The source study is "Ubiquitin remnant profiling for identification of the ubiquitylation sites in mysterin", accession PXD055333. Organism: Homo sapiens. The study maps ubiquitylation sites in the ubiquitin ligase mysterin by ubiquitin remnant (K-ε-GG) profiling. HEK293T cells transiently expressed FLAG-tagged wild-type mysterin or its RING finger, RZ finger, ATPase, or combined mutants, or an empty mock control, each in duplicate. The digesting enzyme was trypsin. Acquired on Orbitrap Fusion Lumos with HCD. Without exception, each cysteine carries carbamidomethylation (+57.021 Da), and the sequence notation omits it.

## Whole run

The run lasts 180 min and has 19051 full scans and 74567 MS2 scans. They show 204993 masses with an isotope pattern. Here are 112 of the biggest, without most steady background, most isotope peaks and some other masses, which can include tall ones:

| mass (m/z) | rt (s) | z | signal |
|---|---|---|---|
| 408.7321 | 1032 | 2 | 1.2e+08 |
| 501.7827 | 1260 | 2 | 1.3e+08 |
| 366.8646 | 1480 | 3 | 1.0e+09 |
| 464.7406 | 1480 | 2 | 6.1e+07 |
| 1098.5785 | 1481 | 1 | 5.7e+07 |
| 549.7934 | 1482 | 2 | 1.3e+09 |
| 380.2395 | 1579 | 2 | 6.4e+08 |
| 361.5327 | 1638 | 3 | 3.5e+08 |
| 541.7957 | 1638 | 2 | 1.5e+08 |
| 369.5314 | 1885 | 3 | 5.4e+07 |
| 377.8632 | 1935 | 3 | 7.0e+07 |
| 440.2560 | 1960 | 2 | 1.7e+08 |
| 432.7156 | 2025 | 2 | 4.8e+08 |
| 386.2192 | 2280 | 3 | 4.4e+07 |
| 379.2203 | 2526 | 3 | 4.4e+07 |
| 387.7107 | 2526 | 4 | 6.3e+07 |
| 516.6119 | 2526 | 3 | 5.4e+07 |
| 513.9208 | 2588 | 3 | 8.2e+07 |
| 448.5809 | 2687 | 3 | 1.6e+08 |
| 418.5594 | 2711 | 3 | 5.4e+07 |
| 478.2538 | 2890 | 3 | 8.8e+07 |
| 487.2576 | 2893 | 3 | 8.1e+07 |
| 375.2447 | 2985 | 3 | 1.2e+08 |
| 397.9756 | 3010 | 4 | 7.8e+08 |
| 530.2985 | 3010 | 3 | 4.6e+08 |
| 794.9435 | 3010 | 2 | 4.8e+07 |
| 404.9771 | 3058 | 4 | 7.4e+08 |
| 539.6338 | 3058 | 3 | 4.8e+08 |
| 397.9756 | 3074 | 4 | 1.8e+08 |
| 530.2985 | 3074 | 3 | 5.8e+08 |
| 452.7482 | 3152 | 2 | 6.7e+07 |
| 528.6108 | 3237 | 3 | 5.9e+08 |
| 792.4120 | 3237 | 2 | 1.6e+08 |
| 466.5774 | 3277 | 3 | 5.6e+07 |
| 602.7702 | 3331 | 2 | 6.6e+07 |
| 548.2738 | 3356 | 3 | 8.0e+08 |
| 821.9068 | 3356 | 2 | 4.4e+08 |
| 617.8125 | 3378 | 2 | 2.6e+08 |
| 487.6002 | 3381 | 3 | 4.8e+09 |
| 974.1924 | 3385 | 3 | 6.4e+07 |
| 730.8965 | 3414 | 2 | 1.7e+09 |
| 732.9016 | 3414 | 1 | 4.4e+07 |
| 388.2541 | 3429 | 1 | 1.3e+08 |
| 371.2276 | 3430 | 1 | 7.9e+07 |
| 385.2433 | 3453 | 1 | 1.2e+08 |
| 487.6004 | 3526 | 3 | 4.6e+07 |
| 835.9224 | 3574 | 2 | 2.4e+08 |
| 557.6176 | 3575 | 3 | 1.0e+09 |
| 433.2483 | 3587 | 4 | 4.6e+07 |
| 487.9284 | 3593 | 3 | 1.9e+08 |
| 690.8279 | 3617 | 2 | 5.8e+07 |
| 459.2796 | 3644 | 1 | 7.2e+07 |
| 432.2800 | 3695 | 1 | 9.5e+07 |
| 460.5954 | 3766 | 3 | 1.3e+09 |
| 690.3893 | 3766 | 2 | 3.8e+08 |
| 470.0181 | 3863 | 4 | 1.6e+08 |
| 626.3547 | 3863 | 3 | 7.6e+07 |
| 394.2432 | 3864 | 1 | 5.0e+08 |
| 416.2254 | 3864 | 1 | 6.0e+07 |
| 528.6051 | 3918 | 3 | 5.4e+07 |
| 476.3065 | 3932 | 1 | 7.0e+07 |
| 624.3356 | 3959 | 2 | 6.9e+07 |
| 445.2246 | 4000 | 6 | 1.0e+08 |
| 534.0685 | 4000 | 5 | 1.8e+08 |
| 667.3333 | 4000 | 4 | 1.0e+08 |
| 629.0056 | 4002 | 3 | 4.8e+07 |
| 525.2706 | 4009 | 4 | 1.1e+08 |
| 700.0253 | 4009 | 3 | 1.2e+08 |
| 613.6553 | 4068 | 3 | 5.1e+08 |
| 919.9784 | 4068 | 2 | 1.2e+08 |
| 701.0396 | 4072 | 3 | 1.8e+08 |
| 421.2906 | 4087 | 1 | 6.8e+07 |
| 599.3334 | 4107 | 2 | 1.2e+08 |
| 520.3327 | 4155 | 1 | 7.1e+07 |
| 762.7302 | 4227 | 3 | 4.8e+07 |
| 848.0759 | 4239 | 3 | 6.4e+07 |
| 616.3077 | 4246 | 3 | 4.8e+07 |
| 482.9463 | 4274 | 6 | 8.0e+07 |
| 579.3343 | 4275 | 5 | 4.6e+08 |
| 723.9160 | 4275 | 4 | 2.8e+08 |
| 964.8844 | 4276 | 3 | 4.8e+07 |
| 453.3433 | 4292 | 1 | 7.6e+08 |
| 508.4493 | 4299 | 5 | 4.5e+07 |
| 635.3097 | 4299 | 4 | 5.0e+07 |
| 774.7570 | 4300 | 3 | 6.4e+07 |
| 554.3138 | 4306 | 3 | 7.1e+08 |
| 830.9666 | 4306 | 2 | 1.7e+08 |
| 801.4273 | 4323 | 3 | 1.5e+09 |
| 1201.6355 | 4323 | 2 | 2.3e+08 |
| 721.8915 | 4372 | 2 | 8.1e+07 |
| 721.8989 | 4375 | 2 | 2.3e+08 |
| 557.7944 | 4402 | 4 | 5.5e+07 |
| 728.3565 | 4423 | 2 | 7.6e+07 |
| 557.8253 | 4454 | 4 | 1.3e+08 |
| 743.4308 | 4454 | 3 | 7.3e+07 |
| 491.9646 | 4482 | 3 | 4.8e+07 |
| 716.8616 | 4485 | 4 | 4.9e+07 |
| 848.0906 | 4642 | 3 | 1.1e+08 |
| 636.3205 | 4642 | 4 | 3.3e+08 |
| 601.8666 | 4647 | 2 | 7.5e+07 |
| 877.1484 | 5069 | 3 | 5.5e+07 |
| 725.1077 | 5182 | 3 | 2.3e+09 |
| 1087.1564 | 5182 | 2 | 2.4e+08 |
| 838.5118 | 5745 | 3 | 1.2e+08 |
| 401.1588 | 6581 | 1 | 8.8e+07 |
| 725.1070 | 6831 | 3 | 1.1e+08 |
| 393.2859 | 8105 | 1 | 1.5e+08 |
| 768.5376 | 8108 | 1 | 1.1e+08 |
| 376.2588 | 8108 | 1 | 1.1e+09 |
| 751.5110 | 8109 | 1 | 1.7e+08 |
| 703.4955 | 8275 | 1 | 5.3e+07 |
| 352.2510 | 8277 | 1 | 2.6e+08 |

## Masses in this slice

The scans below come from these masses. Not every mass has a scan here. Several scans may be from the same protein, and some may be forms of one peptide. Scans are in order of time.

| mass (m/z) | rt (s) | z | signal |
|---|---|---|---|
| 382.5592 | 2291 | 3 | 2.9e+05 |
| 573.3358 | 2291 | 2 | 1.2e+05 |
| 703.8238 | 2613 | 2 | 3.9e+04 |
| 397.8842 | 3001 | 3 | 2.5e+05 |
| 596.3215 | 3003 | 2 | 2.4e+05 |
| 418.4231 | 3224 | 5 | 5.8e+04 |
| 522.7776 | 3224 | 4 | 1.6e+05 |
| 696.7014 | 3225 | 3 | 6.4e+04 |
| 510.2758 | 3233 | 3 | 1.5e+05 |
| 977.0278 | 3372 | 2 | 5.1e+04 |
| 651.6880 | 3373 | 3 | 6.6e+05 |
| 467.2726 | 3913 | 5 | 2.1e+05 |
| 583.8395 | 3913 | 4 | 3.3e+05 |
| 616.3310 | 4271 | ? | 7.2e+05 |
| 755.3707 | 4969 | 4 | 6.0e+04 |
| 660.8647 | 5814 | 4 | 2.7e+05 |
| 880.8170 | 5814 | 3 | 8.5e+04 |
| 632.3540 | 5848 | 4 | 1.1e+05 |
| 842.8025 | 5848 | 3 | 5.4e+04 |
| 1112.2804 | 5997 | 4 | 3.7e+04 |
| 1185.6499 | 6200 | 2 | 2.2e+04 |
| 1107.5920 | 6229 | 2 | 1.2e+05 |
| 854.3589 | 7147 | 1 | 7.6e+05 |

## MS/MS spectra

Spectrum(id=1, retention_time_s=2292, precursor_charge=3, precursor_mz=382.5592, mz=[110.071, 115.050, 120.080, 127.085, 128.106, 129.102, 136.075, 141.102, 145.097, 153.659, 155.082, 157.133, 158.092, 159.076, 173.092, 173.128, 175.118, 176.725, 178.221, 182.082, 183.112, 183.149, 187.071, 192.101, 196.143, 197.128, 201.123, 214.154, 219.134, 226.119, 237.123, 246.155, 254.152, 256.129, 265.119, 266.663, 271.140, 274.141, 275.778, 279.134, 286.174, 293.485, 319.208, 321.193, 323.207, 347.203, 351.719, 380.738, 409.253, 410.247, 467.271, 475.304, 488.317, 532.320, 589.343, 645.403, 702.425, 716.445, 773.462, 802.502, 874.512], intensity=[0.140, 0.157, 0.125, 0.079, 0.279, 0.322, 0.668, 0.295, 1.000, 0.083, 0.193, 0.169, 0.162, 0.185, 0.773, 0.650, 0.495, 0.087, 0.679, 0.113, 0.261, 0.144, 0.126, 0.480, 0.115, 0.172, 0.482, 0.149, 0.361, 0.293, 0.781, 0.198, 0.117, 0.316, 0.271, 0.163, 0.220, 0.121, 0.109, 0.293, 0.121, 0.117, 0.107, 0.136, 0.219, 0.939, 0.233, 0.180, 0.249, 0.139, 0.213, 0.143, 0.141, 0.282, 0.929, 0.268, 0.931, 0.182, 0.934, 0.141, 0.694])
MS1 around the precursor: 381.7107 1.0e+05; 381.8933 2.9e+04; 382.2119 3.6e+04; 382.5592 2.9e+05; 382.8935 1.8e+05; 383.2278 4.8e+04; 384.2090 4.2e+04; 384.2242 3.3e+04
Suggested sequence: VTATALK(gg)TAR
Conf.: 0.99
Next best: none in contention
Protein: Pre-rRNA-processing protein TSR2 homolog (TSR2, Q969E8)
What each peak is: y3 at 347.203, y6 at 773.462, y5 at 702.425, y4 at 589.343, y7 at 874.512, a2 at 173.128, y1 at 175.118, b2 at 201.123, int(TAT-H2O) at 256.129, b2-H2O at 183.112, y5^2 at 351.719, y2 at 246.155, y1-NH3 at 158.092, int(TAT) at 274.141, int(TAL) at 286.174, b3-H2O at 254.152

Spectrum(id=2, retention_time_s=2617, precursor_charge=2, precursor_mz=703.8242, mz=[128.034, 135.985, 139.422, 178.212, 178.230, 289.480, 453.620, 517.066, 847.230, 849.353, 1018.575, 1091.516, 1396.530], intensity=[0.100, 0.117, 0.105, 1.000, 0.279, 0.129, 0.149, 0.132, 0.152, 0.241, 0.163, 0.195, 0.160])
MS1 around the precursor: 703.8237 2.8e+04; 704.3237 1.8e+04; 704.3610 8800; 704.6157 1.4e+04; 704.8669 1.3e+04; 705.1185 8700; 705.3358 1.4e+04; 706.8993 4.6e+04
Suggested sequence: DSIK(gg)LDDDSER
Conf.: 0.60
Next best: none in contention
Protein: Cullin-associated NEDD8-dissociated protein 1 (CAND1, Q86VP6), if the peptide is right
What each peak is: y7 at 849.353, y8 at 1091.516

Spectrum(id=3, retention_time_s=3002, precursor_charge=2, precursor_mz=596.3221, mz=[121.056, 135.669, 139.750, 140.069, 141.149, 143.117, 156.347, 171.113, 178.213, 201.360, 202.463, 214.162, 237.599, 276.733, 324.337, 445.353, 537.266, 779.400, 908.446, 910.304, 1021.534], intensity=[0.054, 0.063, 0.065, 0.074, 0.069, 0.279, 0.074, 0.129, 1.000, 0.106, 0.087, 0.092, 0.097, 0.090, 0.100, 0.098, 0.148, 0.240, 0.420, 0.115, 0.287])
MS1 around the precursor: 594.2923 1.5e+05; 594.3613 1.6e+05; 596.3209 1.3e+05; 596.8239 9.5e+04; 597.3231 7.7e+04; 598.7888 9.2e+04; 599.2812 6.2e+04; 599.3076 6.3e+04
Suggested sequence: GLLEK(gg)DFQK
Conf.: 0.98
Next best: none in contention
Protein: Serine hydroxymethyltransferase, cytosolic (SHMT1, P34896)
What each peak is: y6 at 908.446, y7 at 1021.534, a2 at 143.117, y5 at 779.400, y4 at 537.266, b2 at 171.113

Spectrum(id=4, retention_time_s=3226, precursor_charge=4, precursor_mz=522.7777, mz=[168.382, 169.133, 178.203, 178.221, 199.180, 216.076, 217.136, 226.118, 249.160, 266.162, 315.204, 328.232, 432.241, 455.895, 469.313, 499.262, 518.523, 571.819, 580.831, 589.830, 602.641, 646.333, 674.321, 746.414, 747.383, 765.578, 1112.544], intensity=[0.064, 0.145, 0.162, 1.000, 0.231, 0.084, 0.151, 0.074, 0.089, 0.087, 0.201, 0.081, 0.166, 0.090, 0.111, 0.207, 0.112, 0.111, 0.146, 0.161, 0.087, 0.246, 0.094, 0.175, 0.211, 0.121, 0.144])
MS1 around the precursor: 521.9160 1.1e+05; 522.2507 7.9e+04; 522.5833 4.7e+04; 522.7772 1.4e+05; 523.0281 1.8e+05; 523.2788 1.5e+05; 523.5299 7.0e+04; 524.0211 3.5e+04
Suggested sequence: LLK(gg)GAEHITTYTFNTHK
Conf.: 0.90
Next best: none in contention
Protein: Centromere protein V (CENPV, Q7Z7K6)
What each peak is: y5 at 646.333, a2 at 199.180, y6 at 747.383, y4 at 499.262, b7^2 at 432.241, b10^2 at 589.830, b10-H2O^2 at 580.831, y9 at 1112.544, precursor-NH3^4 at 518.523, b3 at 469.313, y2-H2O at 266.162

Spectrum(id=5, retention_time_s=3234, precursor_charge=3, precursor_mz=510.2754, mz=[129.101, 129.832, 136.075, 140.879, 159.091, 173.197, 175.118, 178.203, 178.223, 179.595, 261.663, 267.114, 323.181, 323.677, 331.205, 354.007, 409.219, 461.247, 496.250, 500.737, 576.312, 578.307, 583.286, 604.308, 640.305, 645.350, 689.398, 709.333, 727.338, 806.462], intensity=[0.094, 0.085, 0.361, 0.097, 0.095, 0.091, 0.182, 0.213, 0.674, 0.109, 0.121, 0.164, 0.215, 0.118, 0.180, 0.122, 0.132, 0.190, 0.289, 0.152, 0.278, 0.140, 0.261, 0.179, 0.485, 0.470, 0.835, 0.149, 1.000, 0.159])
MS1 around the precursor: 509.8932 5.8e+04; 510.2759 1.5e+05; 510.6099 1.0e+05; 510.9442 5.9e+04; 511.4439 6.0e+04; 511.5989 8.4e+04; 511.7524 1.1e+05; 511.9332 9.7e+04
Suggested sequence: LK(gg)GYLISGSSYAR
Conf.: 0.99
Next best: none in contention
Protein: Cullin-associated NEDD8-dissociated protein 1 (CAND1, Q86VP6)
What each peak is: y7 at 727.338, b5 at 689.398, y6 at 640.305, imm(Y) at 136.075, y4 at 496.250, b4 at 576.312, y5 at 583.286, y1 at 175.118, y7-H2O at 709.333, y3 at 409.219

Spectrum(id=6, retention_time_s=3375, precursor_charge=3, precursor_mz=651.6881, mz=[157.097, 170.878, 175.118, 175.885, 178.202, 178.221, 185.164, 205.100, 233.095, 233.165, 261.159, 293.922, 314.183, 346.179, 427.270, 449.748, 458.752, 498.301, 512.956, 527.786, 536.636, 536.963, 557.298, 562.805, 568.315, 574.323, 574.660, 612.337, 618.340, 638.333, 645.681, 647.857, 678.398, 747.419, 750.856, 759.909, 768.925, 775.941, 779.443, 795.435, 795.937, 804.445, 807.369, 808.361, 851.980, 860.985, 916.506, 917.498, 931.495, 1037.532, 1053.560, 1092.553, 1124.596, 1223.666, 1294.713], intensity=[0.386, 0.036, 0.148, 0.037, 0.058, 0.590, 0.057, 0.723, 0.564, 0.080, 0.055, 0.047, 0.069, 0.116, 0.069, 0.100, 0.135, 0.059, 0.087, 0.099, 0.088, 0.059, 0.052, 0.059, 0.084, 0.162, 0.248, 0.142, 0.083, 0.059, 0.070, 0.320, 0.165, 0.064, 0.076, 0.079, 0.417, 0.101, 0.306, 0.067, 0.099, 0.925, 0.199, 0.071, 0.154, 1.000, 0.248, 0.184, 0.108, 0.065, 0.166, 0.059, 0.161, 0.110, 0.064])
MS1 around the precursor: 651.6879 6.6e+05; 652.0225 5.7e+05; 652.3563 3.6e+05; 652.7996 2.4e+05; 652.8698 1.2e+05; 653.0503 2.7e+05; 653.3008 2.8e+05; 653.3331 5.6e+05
Suggested sequence: TMLAK(gg)AVAHHTTAAFIR
Conf.: 0.99
Next best: none in contention
Protein: 26S proteasome regulatory subunit 6B (PSMC4, P43686)
What each peak is: y15^2 at 860.985, y14^2 at 804.445, a2 at 205.100, b2 at 233.095, y13^2 at 768.925, y12^2 at 647.857, y7 at 779.443, y8 at 916.506, y15^3+i at 574.660, y16-H2O^2 at 917.498, y9 at 1053.560, y6 at 678.398, y15^3 at 574.323, y10 at 1124.596, y15-H2O^2 at 851.980, y1 at 175.118, y11^2 at 612.337, y8^2 at 458.752, b3 at 346.179, y11 at 1223.666, y8-H2O^2 at 449.748, y14-NH3^2 at 795.937, int(FI-CO) at 233.165, b14^2 at 759.909, precursor-H2O^3 at 645.681, int(LAK(gg)) at 427.270, int(AK(gg)) at 314.183, y14-H2O^2 at 795.435, y12 at 1294.713, b11^2 at 638.333, y10^2 at 562.805, int(LAK(gg)A) at 498.301, int(FI) at 261.159

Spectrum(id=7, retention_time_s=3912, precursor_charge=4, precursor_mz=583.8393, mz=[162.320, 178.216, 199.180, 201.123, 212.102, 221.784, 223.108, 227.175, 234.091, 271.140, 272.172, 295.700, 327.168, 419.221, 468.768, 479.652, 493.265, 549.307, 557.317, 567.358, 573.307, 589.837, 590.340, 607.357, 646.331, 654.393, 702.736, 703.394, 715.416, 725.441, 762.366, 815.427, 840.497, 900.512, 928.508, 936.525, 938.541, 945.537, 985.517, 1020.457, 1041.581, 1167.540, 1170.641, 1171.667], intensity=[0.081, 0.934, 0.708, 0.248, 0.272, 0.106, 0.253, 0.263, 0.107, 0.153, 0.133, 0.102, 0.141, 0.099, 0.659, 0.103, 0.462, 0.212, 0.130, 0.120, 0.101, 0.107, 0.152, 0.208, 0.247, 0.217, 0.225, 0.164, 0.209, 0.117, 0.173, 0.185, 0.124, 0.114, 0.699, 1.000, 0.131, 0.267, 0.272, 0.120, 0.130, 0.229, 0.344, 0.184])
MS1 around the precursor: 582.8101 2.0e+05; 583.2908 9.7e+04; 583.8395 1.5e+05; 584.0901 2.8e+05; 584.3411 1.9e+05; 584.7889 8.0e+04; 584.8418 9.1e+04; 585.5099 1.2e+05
Suggested sequence: ILSTIDRELLK(gg)PNASVALHK
Conf.: 0.90
Next best: none in contention
Protein: 26S proteasome regulatory subunit 6B (PSMC4, P43686)
What each peak is: y9 at 936.525, a2 at 199.180, b8 at 928.508, y9^2 at 468.768, b2 at 227.175, y18^3 at 702.736, y6 at 654.393, y10^2+i at 590.340, b9 at 1041.581, y5 at 567.358, y7 at 725.441, a8 at 900.512, y10^2 at 589.837

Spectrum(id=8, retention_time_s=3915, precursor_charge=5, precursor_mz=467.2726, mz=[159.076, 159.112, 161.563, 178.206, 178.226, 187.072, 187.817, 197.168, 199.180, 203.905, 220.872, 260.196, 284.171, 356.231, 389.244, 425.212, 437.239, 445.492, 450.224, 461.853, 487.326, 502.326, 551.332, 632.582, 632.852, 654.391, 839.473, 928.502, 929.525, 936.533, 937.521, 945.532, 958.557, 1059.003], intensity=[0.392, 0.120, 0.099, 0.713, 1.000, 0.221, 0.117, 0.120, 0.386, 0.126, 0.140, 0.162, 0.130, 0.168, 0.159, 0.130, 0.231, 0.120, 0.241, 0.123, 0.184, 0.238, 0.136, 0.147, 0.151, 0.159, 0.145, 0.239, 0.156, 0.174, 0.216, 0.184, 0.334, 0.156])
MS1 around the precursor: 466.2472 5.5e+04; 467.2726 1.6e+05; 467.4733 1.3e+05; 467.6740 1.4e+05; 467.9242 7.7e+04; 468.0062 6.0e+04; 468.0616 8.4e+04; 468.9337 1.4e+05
The same neutral mass as scan 7, in a different charge state and at about the same time. Recurring here: scan 7's b8, y6 and y9.
Suggested sequence: ILSTIDRELLK(gg)PNASVALHK
Conf.: 0.90
Next best: none in contention
Protein: 26S proteasome regulatory subunit 6B (PSMC4, P43686)
What each peak is: a2 at 199.180, b8 at 928.502, y9 at 936.533, y6 at 654.391, y8 at 839.473, y2 at 284.171

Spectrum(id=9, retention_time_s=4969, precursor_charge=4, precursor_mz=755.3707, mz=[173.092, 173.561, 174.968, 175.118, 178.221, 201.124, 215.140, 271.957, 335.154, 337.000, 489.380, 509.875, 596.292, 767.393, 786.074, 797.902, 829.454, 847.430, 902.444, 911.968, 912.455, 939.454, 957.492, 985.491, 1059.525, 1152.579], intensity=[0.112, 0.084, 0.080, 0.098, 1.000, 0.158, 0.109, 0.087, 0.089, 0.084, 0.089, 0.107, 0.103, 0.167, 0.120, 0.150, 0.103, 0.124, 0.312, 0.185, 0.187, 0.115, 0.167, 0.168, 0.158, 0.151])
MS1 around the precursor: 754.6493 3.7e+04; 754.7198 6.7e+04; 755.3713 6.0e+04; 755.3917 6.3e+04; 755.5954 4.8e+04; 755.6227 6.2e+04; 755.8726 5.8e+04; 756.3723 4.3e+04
Suggested sequence: EASFDGISK(gg)FEVNNTILHPEIVECR
Conf.: 0.90
Next best: none in contention
Protein: Xaa-Pro dipeptidase (PEPD, P12955)
What each peak is: y7 at 902.444, y15^2 at 911.968, y16^2 at 985.491, y9 at 1152.579, y13^2 at 797.902, y14^2 at 847.430, a2 at 173.092, y1 at 175.118, y2 at 335.154

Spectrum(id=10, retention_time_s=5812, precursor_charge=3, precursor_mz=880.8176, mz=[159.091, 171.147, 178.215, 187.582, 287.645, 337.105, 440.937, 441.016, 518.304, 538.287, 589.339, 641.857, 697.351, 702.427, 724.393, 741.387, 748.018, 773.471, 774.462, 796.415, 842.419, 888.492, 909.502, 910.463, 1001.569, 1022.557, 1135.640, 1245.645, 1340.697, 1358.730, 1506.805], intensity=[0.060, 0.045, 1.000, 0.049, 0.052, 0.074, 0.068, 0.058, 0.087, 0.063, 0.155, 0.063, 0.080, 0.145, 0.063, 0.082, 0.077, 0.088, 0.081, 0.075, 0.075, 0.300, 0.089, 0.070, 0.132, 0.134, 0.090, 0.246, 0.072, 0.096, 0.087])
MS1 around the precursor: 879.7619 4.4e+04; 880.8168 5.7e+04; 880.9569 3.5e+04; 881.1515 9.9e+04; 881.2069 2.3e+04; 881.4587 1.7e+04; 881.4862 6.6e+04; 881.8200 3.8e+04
Suggested sequence: LAK(gg)ENAPAIIFIDEIDAIATK(gg)R
Conf.: 0.85
Next best: none in contention
Protein: 26S proteasome regulatory subunit 6B (PSMC4, P43686)
What each peak is: y7 at 888.492, y10 at 1245.645, y4 at 589.339, y5 at 702.427, b9 at 1022.557, y8 at 1001.569, y11 at 1358.730, b10 at 1135.640, y6 at 773.471, y3 at 518.304, b6 at 741.387, y11-H2O at 1340.697, b11^2 at 641.857

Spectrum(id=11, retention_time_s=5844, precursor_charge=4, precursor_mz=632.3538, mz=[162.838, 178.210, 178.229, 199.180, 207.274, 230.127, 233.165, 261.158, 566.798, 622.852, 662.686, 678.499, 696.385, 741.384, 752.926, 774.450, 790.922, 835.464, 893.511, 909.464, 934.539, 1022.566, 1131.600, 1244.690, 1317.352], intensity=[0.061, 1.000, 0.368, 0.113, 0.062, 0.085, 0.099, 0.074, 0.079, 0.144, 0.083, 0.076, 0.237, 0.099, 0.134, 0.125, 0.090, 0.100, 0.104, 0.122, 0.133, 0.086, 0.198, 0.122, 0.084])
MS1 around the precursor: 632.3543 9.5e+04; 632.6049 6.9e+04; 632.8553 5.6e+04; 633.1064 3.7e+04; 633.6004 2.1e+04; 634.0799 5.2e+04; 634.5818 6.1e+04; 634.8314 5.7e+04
Against scan 10, this peptide measures about 114.04 Da lighter. Shared peaks include scan 10's b6 and b9. Moved by the same mass: scan 10's y7 to 774.450, y10 to 1131.600, y11 to 1244.690.
Suggested sequence: LAK(gg)ENAPAIIFIDEIDAIATKR
Conf.: 0.90
Next best: none in contention
Protein: 26S proteasome regulatory subunit 6B (PSMC4, P43686)
What each peak is: y12^2 at 696.385, y10 at 1131.600, y11^2 at 622.852, y13^2 at 752.926, y7 at 774.450, y11 at 1244.690, y16^2 at 893.511, b6 at 741.384, b9 at 1022.566

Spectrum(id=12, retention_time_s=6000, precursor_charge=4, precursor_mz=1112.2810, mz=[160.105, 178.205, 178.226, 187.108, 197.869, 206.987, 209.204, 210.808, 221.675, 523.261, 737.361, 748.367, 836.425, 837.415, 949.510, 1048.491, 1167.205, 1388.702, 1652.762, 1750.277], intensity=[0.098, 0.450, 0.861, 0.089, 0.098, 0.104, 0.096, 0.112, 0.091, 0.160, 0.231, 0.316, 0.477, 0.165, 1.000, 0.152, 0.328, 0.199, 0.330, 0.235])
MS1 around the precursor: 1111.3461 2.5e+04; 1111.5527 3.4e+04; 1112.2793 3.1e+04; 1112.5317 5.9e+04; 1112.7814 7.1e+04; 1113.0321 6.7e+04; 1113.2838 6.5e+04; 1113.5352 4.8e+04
Suggested sequence: HSNALVDVLPPEADSSIMMLTSDQK(gg)PDVMYADIGGMDIQK
Conf.: 0.60
Next best: none in contention
Protein: 26S proteasome regulatory subunit 6B (PSMC4, P43686), if the peptide is right
What each peak is: b9 at 949.510, b8 at 836.425, y15 at 1652.762, y7 at 748.367, b7 at 737.361, b5 at 523.261

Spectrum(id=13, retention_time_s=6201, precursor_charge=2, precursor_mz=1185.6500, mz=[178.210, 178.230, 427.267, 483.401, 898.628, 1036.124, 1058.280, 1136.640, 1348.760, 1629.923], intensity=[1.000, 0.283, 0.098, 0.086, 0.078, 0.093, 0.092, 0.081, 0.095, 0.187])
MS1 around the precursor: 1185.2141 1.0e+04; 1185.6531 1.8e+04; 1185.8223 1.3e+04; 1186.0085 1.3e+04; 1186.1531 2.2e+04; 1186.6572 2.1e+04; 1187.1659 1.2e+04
Suggested sequence: LAK(gg)ENAPAIIFIDEIDAIATK
Conf.: 0.60
Next best: none in contention
Protein: 26S proteasome regulatory subunit 6B (PSMC4, P43686), if the peptide is right
What each peak is: y15 at 1629.923, b3 at 427.267, y12 at 1348.760

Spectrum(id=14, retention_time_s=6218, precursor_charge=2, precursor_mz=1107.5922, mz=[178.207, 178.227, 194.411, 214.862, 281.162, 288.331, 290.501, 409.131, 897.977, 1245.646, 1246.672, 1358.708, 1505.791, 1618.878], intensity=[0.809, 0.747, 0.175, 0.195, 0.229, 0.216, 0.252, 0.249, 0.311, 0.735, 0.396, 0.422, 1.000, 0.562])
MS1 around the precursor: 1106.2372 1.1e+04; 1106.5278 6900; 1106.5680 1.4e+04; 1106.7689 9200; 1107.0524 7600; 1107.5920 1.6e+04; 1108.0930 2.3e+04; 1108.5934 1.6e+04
Suggested sequence: ENAPAIIFIDEIDAIATK(gg)R
Conf.: 0.60
Next best: none in contention
Protein: 26S proteasome regulatory subunit 6B (PSMC4, P43686), if the peptide is right
What each peak is: y12 at 1505.791, y10 at 1245.646, y13 at 1618.878, y11 at 1358.708

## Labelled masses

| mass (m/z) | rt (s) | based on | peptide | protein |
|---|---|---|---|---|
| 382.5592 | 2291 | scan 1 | VTATALK(gg)TAR | TSR2 |
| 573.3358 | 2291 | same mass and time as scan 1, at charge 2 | VTATALK(gg)TAR | TSR2 |
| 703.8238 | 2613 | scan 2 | DSIK(gg)LDDDSER (uncertain) | CAND1, if the peptide is right |
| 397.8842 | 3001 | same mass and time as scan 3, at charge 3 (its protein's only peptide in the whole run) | GLLEK(gg)DFQK | SHMT1 (rests on one peptide) |
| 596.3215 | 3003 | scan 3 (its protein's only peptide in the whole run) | GLLEK(gg)DFQK | SHMT1 (rests on one peptide) |
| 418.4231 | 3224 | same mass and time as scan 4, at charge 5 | LLK(gg)GAEHITTYTFNTHK | CENPV |
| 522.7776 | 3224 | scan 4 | LLK(gg)GAEHITTYTFNTHK | CENPV |
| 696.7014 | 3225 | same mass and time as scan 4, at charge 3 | LLK(gg)GAEHITTYTFNTHK | CENPV |
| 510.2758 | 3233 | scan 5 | LK(gg)GYLISGSSYAR | CAND1 |
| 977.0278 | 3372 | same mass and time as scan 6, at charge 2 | TMLAK(gg)AVAHHTTAAFIR | PSMC4 |
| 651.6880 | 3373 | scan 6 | TMLAK(gg)AVAHHTTAAFIR | PSMC4 |
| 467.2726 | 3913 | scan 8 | ILSTIDRELLK(gg)PNASVALHK | PSMC4 |
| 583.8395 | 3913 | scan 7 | ILSTIDRELLK(gg)PNASVALHK | PSMC4 |
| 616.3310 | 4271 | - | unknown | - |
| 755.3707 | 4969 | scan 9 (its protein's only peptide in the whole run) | EASFDGISK(gg)FEVNNTILHPEIVECR | PEPD (rests on one peptide) |
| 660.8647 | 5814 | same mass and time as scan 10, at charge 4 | LAK(gg)ENAPAIIFIDEIDAIATK(gg)R | PSMC4 |
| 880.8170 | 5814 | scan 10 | LAK(gg)ENAPAIIFIDEIDAIATK(gg)R | PSMC4 |
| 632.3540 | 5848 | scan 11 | LAK(gg)ENAPAIIFIDEIDAIATKR | PSMC4 |
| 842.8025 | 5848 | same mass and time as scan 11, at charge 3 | LAK(gg)ENAPAIIFIDEIDAIATKR | PSMC4 |
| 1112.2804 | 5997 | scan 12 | HSNALVDVLPPEADSSIMMLTSDQK(gg)PDVMYADIGGMDIQK (uncertain) | PSMC4, if the peptide is right |
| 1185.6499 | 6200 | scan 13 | LAK(gg)ENAPAIIFIDEIDAIATK (uncertain) | PSMC4, if the peptide is right |
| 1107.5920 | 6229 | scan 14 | ENAPAIIFIDEIDAIATK(gg)R (uncertain) | PSMC4, if the peptide is right |
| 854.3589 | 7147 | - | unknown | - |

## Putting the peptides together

- Scans 6, 7, 8, 10 and 11: 3 peptides of 26S proteasome regulatory subunit 6B (PSMC4, P43686). These scans cover residues 115-134, 213-229 and 253-274 of its 418 residues. Scans 12, 13 and 14 may belong here too.